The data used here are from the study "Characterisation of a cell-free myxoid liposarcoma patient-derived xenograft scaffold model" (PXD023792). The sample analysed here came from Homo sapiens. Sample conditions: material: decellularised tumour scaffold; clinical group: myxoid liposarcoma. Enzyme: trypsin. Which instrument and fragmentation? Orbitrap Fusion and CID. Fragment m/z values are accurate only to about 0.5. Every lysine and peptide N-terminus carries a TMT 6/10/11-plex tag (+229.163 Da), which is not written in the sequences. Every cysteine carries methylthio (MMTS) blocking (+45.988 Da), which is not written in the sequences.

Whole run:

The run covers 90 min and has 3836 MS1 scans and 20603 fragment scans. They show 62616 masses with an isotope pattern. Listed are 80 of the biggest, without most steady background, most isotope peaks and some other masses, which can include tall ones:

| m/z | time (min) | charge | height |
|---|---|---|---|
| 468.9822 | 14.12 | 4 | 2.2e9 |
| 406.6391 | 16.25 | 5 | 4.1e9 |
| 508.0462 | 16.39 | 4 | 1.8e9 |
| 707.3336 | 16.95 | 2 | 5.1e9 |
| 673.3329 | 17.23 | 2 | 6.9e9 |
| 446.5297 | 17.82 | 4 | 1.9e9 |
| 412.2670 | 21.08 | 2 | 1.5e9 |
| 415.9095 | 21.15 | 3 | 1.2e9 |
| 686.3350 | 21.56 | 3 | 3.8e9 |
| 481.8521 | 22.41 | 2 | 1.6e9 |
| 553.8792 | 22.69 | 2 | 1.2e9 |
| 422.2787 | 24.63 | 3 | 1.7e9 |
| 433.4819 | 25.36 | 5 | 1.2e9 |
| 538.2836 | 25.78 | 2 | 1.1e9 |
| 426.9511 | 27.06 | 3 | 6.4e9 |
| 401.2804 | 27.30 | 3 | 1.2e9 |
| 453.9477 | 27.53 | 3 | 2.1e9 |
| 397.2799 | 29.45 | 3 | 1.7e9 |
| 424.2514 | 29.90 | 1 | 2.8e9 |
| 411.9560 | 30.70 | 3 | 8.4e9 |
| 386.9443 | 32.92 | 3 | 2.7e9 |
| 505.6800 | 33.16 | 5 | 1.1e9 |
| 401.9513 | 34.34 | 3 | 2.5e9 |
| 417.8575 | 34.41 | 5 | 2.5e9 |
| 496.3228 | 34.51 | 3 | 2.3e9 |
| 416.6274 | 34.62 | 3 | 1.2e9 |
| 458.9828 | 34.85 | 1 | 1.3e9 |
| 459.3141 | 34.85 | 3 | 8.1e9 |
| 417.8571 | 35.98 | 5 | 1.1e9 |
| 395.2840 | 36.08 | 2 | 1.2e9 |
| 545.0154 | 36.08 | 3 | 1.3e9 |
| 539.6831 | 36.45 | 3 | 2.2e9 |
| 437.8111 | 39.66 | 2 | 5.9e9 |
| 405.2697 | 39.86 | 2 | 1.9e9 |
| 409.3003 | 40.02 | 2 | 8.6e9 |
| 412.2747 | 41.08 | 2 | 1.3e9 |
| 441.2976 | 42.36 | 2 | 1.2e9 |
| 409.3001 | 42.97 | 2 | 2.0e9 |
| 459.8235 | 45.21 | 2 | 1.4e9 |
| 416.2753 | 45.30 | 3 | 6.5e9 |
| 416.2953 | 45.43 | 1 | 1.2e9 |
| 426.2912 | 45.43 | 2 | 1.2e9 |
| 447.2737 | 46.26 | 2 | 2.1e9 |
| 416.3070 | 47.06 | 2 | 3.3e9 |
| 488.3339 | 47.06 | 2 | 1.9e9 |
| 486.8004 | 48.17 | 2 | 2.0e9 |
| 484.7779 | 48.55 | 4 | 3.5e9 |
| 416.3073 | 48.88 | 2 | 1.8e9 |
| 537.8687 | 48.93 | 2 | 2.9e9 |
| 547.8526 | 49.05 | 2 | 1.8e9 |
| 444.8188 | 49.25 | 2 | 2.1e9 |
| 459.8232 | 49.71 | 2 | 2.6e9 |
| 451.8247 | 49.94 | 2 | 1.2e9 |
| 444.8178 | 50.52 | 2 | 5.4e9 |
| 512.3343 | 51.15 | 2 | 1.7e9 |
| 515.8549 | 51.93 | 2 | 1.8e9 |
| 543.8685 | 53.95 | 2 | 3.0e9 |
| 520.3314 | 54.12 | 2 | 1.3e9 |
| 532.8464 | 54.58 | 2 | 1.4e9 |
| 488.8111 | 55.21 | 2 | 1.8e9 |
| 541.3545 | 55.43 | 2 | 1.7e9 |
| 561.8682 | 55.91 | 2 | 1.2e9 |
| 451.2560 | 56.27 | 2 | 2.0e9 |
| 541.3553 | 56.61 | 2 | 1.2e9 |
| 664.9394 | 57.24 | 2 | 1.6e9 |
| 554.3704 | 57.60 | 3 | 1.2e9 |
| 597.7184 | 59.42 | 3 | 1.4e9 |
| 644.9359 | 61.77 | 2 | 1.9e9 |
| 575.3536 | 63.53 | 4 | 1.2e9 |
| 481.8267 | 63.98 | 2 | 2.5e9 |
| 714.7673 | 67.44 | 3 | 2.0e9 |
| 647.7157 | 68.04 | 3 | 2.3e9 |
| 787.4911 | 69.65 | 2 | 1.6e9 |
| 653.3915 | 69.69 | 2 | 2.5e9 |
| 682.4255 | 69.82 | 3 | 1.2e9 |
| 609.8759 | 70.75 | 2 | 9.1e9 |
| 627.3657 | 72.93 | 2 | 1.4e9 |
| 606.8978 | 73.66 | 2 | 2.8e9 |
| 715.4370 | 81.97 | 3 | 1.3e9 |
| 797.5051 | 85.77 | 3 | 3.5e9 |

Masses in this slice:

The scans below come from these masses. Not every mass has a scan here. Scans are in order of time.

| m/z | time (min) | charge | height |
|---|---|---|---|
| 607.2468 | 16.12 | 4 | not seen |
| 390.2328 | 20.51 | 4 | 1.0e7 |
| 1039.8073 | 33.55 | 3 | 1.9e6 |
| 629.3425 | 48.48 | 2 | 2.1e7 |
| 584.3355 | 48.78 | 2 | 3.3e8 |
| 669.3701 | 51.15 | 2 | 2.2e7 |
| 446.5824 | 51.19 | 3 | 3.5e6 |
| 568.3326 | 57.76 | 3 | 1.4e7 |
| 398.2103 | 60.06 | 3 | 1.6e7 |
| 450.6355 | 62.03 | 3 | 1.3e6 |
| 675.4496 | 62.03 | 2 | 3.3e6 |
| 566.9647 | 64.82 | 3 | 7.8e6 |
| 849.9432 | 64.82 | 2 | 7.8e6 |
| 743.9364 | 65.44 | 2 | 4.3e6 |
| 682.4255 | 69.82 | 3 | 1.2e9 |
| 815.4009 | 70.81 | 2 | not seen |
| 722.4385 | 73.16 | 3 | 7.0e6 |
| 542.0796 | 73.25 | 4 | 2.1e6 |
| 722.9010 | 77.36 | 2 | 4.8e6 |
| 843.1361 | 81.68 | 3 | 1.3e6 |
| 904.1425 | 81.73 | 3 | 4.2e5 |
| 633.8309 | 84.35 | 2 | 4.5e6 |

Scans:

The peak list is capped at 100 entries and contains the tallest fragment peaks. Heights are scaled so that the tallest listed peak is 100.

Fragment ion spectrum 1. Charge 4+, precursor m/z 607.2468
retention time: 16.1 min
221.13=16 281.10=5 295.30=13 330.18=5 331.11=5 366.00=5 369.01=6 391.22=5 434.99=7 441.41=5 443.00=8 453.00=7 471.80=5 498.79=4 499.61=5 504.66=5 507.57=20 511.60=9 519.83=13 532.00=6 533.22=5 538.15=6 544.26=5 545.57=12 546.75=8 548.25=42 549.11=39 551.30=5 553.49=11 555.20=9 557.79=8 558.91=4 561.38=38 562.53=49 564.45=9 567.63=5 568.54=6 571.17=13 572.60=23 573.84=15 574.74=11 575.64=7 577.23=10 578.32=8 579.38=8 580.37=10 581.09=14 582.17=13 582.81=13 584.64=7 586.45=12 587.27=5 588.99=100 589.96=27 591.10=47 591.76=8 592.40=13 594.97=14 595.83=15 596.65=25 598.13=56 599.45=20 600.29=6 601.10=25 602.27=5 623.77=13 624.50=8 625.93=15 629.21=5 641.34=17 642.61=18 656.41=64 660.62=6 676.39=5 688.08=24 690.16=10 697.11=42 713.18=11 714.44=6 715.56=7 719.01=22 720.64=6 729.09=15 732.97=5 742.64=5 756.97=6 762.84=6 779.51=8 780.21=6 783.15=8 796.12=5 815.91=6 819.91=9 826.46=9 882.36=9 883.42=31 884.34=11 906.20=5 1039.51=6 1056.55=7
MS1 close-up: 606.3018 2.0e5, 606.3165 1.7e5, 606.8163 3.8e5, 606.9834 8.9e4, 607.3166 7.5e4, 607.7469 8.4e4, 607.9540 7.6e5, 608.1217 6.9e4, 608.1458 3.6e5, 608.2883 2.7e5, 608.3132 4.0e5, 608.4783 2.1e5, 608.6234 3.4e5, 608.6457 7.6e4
Proposed peptide: none found

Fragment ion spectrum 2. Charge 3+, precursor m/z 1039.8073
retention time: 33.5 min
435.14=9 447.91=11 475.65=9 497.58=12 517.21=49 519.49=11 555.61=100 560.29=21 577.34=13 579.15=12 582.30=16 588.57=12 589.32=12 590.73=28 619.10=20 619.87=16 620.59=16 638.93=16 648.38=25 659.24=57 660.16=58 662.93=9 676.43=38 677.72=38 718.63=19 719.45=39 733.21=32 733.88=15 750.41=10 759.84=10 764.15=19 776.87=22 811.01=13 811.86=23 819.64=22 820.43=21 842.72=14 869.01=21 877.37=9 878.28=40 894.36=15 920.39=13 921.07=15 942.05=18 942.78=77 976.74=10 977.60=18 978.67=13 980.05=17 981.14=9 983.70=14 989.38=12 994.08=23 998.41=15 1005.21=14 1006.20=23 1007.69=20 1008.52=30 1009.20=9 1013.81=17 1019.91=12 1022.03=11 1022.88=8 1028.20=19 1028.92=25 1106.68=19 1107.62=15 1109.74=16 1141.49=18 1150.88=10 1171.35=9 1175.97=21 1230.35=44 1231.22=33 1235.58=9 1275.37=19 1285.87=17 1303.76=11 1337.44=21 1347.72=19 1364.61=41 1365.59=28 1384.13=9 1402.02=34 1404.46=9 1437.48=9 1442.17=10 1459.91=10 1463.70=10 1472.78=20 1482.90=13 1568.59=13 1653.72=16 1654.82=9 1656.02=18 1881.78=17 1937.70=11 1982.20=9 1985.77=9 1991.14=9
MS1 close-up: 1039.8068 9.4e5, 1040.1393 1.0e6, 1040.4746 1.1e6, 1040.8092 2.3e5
Proposed peptide: SEAAAPHTDAGGGLSSDEEEGTSSQAEAAR
Estimated confidence: almost certain
Not ruled out: n/a
Peaks accounted for: {"517.21": "y5+ or b3+", "555.61": "b9++", "590.73": "b10++", "659.24": "b5+", "676.43": "b13++", "733.21": "b14++", "776.87": "b15++", "811.01": "b16-H2O++", "877.37": "b17++", "920.39": "y9+", "942.05": "b18++", "1005.21": "y21++", "1230.35": "y25++", "1235.58": "y12+", "1364.61": "y13+", "1365.59": "y13+ M+1", "1653.72": "y16+", "1654.82": "y16+ M+1", "1937.70": "y20+"}

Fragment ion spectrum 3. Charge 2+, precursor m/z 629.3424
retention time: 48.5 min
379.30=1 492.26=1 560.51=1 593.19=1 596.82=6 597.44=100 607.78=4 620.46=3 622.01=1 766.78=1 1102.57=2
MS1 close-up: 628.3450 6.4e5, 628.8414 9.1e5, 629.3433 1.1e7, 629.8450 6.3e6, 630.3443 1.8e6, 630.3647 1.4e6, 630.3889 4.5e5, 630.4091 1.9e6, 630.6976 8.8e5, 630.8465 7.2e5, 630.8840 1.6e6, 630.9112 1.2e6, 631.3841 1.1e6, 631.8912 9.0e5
Proposed peptide: CITAM[+15.9949]AK
Estimated confidence: highly likely
Not ruled out: n/a
Peaks accounted for: {"379.30": "b1+", "492.26": "b2+", "620.46": "prec-H2O++"}

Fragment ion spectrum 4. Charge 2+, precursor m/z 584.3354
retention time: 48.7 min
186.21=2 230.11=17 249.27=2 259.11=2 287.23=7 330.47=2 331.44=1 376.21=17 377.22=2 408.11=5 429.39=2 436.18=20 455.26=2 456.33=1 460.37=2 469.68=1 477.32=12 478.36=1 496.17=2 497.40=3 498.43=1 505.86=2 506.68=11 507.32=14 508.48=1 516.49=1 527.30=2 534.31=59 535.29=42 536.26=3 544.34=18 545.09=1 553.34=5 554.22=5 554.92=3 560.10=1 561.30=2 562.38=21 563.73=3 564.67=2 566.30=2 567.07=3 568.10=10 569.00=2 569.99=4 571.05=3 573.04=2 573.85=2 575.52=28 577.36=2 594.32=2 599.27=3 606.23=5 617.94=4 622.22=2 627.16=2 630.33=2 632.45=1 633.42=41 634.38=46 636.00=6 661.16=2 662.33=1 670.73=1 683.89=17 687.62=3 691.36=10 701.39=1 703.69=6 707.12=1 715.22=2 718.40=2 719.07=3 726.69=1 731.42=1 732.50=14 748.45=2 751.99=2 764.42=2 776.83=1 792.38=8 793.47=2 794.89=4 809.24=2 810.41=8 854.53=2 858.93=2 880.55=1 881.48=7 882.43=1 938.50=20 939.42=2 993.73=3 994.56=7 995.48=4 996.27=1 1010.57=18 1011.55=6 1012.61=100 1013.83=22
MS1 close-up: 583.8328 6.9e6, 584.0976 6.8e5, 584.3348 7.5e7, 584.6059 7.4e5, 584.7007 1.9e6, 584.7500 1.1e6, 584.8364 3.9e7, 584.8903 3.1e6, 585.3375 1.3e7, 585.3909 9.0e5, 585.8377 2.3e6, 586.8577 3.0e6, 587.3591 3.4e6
Proposed peptide: GCVVGTK
Estimated confidence: almost certain
Not ruled out: n/a
Peaks accounted for: {"287.23": "b1+", "376.21": "y1+", "377.22": "y1+ M+1", "408.11": "a2+", "436.18": "b2+", "477.32": "y2+", "478.36": "y2+ M+1", "507.32": "a3+", "534.31": "y3+", "575.52": "prec-H2O++", "633.42": "y4+", "634.38": "b4+", "691.36": "b5+", "732.50": "y5+", "764.42": "a6+", "792.38": "b6+", "793.47": "b6+ M+1", "881.48": "y6+", "882.43": "y6+ M+1"}

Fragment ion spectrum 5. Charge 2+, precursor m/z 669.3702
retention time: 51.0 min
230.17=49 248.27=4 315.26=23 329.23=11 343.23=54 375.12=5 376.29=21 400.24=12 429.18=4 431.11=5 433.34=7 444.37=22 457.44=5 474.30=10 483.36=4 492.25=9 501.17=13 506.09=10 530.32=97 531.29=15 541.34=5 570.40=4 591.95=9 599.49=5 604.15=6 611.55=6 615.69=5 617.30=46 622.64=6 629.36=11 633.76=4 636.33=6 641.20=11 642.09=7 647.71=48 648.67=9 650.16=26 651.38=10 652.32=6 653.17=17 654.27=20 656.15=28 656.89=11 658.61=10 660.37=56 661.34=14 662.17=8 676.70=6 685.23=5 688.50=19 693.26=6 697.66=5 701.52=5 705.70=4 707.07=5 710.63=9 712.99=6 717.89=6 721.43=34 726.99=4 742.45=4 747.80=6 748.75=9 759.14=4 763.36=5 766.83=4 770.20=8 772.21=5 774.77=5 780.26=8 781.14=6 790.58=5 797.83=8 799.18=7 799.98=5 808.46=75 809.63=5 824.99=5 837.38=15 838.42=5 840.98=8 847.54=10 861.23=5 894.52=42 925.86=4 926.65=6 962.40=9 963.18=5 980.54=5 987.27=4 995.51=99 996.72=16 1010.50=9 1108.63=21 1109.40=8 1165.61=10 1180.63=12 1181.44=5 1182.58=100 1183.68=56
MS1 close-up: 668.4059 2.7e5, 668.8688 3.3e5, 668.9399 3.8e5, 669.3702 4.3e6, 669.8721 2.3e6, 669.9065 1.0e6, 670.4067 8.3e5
Proposed peptide: ITGCASPGK
Estimated confidence: almost certain
Not ruled out: n/a
Peaks accounted for: {"315.26": "a1+", "343.23": "b1+", "376.29": "y1+", "433.34": "y2+", "444.37": "b2+", "483.36": "b3-H2O+", "501.17": "b3+", "530.32": "y3+", "531.29": "y3+ M+1", "599.49": "y4-H2O+", "617.30": "y4+", "650.16": "b4+", "660.37": "prec-H2O++", "688.50": "y5+", "721.43": "b5+", "808.46": "b6+", "809.63": "b6+ M+1", "837.38": "y6+", "838.42": "y6+ M+1", "894.52": "y7+", "962.40": "b8+", "995.51": "y8+"}

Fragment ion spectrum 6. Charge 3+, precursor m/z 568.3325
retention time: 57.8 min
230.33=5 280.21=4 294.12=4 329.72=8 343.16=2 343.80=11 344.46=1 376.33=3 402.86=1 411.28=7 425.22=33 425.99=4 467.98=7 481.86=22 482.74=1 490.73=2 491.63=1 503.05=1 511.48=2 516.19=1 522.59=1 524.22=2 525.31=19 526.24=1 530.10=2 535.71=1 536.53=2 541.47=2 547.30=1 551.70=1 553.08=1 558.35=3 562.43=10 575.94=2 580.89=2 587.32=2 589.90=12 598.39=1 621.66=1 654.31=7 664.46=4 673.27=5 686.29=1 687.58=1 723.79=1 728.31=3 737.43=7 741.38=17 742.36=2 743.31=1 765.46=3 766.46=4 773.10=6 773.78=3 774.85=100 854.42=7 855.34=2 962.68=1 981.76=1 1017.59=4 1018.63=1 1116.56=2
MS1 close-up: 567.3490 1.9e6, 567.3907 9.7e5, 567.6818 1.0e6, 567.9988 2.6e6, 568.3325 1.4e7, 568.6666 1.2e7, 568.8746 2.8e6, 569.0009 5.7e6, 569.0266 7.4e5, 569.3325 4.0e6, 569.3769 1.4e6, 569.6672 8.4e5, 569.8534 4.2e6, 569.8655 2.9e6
Proposed peptide: KVYLSECK
Estimated confidence: almost certain
Not ruled out: n/a
Peaks accounted for: {"343.80": "b2++", "376.33": "y1+", "425.22": "b3++", "481.86": "b4++", "525.31": "y2+", "526.24": "y2+ M+1", "562.43": "prec-H2O+++", "589.90": "b6++", "654.31": "y3+", "664.46": "b7++", "741.38": "y4+", "742.36": "y4+ M+1", "854.42": "y5+", "855.34": "y5+ M+1", "962.68": "b4+", "1017.59": "y6+", "1018.63": "y6+ M+1", "1116.56": "y7+"}

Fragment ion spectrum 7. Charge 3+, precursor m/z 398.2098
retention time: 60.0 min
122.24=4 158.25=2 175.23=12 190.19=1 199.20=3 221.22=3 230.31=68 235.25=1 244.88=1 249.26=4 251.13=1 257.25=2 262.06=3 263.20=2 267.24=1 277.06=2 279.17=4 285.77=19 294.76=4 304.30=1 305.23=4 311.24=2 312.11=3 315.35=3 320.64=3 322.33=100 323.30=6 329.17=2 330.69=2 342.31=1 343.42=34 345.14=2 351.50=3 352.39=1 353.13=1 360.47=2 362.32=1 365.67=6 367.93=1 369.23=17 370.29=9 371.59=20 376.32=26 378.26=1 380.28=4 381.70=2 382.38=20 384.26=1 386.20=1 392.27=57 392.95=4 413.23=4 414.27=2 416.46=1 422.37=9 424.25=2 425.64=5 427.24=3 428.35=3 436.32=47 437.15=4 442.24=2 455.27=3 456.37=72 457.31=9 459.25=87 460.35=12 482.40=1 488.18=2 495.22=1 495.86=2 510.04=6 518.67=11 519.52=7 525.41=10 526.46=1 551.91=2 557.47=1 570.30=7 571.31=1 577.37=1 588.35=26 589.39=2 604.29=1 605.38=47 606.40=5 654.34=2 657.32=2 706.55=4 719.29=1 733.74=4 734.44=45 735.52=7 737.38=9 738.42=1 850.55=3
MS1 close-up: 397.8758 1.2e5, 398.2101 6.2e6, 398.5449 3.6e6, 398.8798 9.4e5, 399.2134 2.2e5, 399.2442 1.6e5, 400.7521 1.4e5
Proposed peptide: LLCEHFR
Estimated confidence: almost certain
Not ruled out: n/a
Peaks accounted for: {"175.23": "y1+", "230.31": "y3++", "285.77": "y4-H2O++", "294.76": "y4++", "305.23": "y2-NH3+", "315.35": "a1+", "322.33": "y2+", "343.42": "b1+", "369.23": "y5++", "392.27": "prec-H2O+++", "436.32": "b5++", "456.37": "b2+", "457.31": "b2+ M+1", "459.25": "y3+", "460.35": "y3+ M+1", "570.30": "y4-H2O+", "571.31": "y4-H2O+ M+1", "588.35": "y4+", "589.39": "y4+ M+1", "605.38": "b3+", "606.40": "b3+ M+1", "734.44": "b4+", "735.52": "b4+ M+1", "737.38": "y5+", "738.42": "y5+ M+1", "850.55": "y6+"}

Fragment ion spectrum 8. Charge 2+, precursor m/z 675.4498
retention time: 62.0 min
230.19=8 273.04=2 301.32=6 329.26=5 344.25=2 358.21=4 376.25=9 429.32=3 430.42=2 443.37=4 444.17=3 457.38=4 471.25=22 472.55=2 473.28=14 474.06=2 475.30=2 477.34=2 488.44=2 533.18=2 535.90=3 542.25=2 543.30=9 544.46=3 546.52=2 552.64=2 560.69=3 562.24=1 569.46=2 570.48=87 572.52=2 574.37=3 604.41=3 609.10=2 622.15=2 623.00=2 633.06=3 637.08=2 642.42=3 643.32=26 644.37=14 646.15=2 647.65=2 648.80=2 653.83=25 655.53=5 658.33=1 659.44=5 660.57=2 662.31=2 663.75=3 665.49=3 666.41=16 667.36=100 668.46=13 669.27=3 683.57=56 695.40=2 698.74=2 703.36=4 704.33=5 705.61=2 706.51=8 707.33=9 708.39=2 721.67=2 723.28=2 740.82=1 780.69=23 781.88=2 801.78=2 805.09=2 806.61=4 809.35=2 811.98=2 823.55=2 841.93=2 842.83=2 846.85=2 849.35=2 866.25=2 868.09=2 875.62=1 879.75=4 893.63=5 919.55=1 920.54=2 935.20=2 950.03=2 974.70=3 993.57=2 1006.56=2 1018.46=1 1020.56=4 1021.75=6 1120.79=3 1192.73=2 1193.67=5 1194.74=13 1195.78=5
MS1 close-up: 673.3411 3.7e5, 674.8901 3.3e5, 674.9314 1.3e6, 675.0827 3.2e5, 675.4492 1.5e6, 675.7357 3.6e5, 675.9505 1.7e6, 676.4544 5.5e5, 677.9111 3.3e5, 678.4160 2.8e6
Proposed peptide: AGLVLPPPK
Estimated confidence: almost certain
Not ruled out: n/a
Peaks accounted for: {"301.32": "b1+", "376.25": "y1+", "443.37": "a3+", "471.25": "b3+", "473.28": "y2+", "570.48": "y3+ or b4+", "665.49": "b5-H2O+", "666.41": "prec-H2O++", "667.36": "y4+", "668.46": "y4+ M+1", "683.57": "b5+", "780.69": "y5+ or b6+", "879.75": "y6+", "974.70": "b8+"}

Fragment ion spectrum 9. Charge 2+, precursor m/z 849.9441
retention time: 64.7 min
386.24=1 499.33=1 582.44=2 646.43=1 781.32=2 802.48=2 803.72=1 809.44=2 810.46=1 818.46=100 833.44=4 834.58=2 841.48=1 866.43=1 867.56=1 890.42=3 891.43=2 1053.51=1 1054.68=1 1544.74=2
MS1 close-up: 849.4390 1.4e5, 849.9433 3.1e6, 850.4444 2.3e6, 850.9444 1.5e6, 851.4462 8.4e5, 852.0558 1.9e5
Proposed peptide: GVLM[+15.9949]YGPPGCGK
Estimated confidence: highly likely
Not ruled out: n/a
Peaks accounted for: {"386.24": "b2+", "499.33": "b3+", "781.32": "a5+", "809.44": "b5+", "833.44": "y6+", "834.58": "y6+ M+1", "866.43": "b6+", "890.42": "y7+", "891.43": "y7+ M+1"}

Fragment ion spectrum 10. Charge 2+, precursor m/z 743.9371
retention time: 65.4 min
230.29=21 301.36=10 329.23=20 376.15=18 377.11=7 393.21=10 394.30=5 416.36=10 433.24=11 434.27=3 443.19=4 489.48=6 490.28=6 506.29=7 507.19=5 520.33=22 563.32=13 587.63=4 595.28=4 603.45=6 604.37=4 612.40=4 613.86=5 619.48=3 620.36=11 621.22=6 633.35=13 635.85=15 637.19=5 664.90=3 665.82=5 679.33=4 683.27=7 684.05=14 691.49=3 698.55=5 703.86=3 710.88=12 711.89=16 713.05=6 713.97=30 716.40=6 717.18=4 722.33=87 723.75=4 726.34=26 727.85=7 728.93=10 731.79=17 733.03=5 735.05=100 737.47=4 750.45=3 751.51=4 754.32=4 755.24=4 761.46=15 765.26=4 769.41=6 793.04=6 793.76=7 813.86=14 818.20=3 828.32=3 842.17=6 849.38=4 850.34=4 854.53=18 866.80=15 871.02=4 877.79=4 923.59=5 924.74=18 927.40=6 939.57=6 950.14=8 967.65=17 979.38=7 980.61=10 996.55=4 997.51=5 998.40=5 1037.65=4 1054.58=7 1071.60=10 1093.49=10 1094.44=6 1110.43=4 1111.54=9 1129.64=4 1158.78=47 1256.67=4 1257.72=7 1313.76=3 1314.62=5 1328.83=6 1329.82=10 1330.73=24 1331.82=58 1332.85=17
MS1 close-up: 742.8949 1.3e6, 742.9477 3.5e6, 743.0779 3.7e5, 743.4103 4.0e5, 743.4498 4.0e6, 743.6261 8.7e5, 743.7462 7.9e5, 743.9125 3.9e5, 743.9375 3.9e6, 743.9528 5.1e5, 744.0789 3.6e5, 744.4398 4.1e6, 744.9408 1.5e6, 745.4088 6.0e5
Proposed peptide: VSFYQLSGK
Estimated confidence: almost certain
Not ruled out: n/a
Peaks accounted for: {"301.36": "a1+", "329.23": "b1+", "376.15": "y1+", "416.36": "b2+", "433.24": "y2+", "434.27": "y2+ M+1", "520.33": "y3+", "563.32": "b3+", "633.35": "y4+", "726.34": "b4+", "735.05": "prec-H2O++", "761.46": "y5+", "854.53": "b5+", "924.74": "y6+", "967.65": "b6+", "1037.65": "b7-NH3+", "1071.60": "y7+", "1093.49": "b8-H2O+", "1111.54": "b8+", "1158.78": "y8+"}

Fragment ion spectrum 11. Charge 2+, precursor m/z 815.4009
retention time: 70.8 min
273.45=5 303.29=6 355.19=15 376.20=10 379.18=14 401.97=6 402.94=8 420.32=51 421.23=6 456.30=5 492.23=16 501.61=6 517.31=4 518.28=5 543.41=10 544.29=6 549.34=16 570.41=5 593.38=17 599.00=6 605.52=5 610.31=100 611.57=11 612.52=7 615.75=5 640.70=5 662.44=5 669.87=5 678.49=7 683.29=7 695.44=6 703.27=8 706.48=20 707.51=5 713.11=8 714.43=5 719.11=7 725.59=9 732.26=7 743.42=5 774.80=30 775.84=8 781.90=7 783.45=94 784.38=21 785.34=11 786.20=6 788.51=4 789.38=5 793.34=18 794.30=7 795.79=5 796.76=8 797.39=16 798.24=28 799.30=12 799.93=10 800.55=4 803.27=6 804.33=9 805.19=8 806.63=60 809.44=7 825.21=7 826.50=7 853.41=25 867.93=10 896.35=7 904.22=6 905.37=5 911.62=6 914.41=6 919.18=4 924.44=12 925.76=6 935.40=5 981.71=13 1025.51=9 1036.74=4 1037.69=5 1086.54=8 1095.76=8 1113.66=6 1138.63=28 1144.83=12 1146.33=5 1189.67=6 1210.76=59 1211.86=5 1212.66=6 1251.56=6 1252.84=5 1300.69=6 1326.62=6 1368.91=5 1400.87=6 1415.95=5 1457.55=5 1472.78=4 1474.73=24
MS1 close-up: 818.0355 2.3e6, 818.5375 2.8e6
Proposed peptide: CITLFQNDTGSR
Estimated confidence: almost certain
Not ruled out: n/a
Peaks accounted for: {"379.18": "b1+", "420.32": "y4+", "421.23": "y4+ M+1", "492.23": "b2+", "517.31": "y5-H2O+", "518.28": "y5-NH3+", "593.38": "b3+", "678.49": "a4+", "706.48": "b4+", "707.51": "b4+ M+1", "806.63": "prec-H2O++", "853.41": "b5+", "924.44": "y8+", "981.71": "b6+", "1037.69": "y9+", "1095.76": "b7+", "1138.63": "y10+", "1210.76": "b8+", "1211.86": "b8+ M+1"}

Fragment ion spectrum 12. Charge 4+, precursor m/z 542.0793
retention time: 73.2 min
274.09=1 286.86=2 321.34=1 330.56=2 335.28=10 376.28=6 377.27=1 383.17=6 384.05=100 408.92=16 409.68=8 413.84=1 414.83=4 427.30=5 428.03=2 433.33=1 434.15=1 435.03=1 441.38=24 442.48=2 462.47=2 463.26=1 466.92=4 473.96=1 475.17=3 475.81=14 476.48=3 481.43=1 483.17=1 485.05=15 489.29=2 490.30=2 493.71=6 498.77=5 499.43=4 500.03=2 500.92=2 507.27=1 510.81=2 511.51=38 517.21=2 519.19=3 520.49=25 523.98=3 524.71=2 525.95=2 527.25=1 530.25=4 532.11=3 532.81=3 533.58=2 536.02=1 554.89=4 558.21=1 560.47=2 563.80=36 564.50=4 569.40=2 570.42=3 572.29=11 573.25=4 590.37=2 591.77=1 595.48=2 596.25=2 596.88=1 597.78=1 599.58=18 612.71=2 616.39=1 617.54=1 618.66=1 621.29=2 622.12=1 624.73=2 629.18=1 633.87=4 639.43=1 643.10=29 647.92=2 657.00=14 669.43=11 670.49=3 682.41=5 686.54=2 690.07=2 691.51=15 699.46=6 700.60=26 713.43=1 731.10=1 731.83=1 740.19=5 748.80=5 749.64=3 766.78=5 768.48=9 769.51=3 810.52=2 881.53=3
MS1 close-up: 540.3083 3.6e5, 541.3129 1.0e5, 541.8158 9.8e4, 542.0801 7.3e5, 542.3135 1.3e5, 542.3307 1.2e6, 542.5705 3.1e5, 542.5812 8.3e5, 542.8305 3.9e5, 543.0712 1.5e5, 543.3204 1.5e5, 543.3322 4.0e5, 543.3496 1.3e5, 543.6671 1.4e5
Proposed peptide: IQVVVLSASDASPPPVK
Estimated confidence: almost certain
Not ruled out: n/a
Peaks accounted for: {"335.28": "y4++ or b4++", "376.28": "y1+", "377.27": "y1+ M+1", "384.05": "y5++", "441.38": "b6++", "485.05": "b7++", "511.51": "b8-H2O++ or y8-H2O++", "520.49": "b8++ or y8++", "563.80": "y9++ or b9++", "570.42": "b3+", "572.29": "y3+", "573.25": "y3+ M+1", "599.58": "y10++", "643.10": "y11++", "657.00": "b11++", "669.43": "y4+ or b4+", "691.51": "b12-H2O++", "699.46": "y12++", "700.60": "b12++", "768.48": "b5+", "769.51": "b5+ M+1", "881.53": "b6+"}

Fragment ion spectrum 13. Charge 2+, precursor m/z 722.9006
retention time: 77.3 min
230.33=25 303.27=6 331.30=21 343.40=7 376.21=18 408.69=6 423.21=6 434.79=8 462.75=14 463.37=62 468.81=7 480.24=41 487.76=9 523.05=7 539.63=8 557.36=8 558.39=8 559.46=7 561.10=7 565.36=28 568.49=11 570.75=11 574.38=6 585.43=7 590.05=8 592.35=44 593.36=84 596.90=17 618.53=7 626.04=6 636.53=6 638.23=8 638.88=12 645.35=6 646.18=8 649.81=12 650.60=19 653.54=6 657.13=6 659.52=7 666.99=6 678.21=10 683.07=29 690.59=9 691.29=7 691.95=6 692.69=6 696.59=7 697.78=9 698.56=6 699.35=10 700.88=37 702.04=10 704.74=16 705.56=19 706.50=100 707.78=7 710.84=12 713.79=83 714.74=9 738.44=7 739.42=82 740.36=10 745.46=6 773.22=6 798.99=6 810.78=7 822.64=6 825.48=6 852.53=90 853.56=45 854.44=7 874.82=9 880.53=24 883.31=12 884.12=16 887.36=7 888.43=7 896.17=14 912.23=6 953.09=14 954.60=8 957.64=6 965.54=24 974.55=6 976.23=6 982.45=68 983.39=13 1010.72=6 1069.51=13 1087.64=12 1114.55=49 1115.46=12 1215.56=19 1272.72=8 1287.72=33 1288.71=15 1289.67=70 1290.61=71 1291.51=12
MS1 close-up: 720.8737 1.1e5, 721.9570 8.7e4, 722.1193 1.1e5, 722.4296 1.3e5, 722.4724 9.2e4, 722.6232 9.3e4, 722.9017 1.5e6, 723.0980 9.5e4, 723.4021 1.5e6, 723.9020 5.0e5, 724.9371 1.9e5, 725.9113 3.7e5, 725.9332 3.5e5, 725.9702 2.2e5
Proposed peptide: TCILFESK
Estimated confidence: almost certain
Not ruled out: n/a
Peaks accounted for: {"303.27": "a1+", "331.30": "b1+", "376.21": "y1+", "463.37": "y2+", "480.24": "b2+", "565.36": "a3+", "574.38": "y3-H2O+", "592.35": "y3+", "593.36": "b3+", "706.50": "b4+", "713.79": "prec-H2O++", "739.42": "y4+", "740.36": "y4+ M+1", "825.48": "a5+", "852.53": "y5+", "954.60": "a6+", "965.54": "y6+", "982.45": "b6+", "983.39": "b6+ M+1", "1069.51": "b7+", "1114.55": "y7+", "1115.46": "y7+ M+1"}

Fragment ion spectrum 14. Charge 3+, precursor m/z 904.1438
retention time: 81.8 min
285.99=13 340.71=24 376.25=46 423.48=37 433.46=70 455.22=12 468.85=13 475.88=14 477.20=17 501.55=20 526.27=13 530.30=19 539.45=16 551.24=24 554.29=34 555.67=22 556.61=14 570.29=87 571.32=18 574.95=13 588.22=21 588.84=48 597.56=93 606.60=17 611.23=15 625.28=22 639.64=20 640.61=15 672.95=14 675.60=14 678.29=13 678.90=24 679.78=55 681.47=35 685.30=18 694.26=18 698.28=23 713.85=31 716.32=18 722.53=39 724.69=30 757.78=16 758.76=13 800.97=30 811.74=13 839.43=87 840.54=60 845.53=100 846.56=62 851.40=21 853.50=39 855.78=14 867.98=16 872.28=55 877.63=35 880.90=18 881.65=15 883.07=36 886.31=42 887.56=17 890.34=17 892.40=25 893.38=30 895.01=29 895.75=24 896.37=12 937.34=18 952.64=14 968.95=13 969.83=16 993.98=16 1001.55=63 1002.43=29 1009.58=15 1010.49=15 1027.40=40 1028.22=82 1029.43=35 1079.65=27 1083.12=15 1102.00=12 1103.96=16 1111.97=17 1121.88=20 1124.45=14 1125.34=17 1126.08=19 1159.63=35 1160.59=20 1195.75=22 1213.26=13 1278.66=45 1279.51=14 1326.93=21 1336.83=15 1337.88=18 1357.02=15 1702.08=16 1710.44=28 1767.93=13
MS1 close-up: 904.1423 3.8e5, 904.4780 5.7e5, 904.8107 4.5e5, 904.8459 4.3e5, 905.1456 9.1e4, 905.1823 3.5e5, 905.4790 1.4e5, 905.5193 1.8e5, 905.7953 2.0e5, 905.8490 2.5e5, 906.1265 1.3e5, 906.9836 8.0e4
Proposed peptide: GPAVGIDLGTTYSCVGVFQHGK
Estimated confidence: almost certain
Not ruled out: n/a
Peaks accounted for: {"376.25": "y1+", "423.48": "y5++", "433.46": "y2+", "455.22": "b3+", "554.29": "b4+", "570.29": "y3+", "571.32": "y3+ M+1", "597.56": "b11-H2O++", "606.60": "b11++", "611.23": "b5+", "678.90": "b12-H2O++", "698.28": "y4+", "722.53": "b13-H2O++", "800.97": "y12++", "839.43": "b7+", "840.54": "b7+ M+1", "845.53": "y5+", "846.56": "y5+ M+1", "851.40": "y13++", "952.64": "b8+", "993.98": "y16++", "1001.55": "y7+", "1002.43": "y7+ M+1", "1009.58": "b9+"}

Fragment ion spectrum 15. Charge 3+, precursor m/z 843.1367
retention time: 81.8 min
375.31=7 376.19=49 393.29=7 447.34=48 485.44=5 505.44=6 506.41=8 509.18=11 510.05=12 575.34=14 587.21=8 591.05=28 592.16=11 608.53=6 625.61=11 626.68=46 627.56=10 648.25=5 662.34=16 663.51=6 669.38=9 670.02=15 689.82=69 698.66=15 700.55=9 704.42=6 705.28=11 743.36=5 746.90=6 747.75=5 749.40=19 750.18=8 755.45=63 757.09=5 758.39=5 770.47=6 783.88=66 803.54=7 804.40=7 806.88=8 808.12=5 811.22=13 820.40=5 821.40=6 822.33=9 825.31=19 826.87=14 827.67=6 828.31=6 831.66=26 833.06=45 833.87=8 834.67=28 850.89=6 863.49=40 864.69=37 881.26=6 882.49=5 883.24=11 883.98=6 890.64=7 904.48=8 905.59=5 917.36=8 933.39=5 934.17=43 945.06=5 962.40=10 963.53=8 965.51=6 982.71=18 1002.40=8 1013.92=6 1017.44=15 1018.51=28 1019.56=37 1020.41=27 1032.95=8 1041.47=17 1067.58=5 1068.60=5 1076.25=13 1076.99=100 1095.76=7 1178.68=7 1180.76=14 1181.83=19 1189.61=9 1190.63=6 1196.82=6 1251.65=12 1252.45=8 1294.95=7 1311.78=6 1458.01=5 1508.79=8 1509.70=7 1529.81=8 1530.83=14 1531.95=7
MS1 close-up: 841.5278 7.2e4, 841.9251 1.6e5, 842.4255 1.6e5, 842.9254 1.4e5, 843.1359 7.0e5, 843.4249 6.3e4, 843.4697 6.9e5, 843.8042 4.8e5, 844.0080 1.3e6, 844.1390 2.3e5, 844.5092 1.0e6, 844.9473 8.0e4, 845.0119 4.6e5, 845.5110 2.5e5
Proposed peptide: GQTALGFLYASGLGVNSSQAK
Estimated confidence: almost certain
Not ruled out: n/a
Peaks accounted for: {"375.31": "y5++", "376.19": "y1+", "447.34": "y2+", "575.34": "y3+", "587.21": "b4+", "626.68": "b10++", "662.34": "y4+", "663.51": "y4+ M+1", "670.02": "b11++", "698.66": "b12++", "749.40": "y5+", "783.88": "b14++", "833.06": "b15++", "863.49": "y6+", "904.48": "b7+", "905.59": "b7+ M+1", "1017.44": "b8+", "1019.56": "y8+", "1020.41": "y8+ M+1", "1041.47": "b19++", "1067.58": "b20-H2O++", "1076.99": "b20++", "1180.76": "b9+", "1189.61": "y10+", "1190.63": "y10+ M+1", "1251.65": "b10+", "1508.79": "b13+", "1509.70": "b13+ M+1"}

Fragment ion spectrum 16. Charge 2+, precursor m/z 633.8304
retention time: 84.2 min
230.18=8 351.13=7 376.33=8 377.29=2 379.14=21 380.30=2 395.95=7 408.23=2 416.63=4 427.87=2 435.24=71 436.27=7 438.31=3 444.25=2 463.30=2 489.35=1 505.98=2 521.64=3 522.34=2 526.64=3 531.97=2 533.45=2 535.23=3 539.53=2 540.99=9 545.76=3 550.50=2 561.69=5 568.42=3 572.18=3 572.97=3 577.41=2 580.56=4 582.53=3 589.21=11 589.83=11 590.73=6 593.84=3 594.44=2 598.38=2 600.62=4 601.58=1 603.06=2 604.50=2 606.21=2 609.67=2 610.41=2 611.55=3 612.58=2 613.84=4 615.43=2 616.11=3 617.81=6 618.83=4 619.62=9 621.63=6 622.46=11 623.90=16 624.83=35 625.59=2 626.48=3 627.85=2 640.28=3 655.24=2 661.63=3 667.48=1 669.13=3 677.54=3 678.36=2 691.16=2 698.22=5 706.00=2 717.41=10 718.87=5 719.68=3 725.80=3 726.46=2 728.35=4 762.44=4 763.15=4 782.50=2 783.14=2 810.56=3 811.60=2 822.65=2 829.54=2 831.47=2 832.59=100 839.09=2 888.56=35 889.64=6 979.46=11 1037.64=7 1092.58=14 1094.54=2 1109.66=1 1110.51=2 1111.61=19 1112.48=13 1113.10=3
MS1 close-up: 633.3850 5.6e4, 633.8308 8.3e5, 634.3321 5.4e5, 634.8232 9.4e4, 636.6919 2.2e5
Proposed peptide: CPLQDFLR
Estimated confidence: almost certain
Not ruled out: n/a
Peaks accounted for: {"351.13": "a1+", "379.14": "b1+", "380.30": "b1+ M+1", "435.24": "y3+", "436.27": "y3+ M+1", "589.21": "b3+", "624.83": "prec-H2O++", "717.41": "b4+", "832.59": "b5+", "888.56": "y7+", "889.64": "y7+ M+1", "979.46": "b6+", "1092.58": "b7+"}

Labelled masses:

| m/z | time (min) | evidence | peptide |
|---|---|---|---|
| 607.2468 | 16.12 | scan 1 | not assigned |
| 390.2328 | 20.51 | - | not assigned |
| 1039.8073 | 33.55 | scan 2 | SEAAAPHTDAGGGLSSDEEEGTSSQAEAAR |
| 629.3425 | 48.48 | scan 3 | CITAM[+15.9949]AK |
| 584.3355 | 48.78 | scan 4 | GCVVGTK |
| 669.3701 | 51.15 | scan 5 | ITGCASPGK |
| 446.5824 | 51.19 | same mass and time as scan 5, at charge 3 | ITGCASPGK |
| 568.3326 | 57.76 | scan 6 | KVYLSECK |
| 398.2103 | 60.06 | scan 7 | LLCEHFR |
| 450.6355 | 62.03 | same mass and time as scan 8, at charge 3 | AGLVLPPPK |
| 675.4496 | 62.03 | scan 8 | AGLVLPPPK |
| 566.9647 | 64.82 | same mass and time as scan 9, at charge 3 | GVLM[+15.9949]YGPPGCGK |
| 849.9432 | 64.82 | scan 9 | GVLM[+15.9949]YGPPGCGK |
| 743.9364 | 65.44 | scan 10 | VSFYQLSGK |
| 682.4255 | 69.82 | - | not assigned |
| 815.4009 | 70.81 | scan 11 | CITLFQNDTGSR |
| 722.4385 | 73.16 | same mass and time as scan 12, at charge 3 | IQVVVLSASDASPPPVK |
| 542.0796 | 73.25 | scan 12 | IQVVVLSASDASPPPVK |
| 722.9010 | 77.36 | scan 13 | TCILFESK |
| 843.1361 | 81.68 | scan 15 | GQTALGFLYASGLGVNSSQAK |
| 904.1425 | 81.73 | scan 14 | GPAVGIDLGTTYSCVGVFQHGK |
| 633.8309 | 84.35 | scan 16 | CPLQDFLR |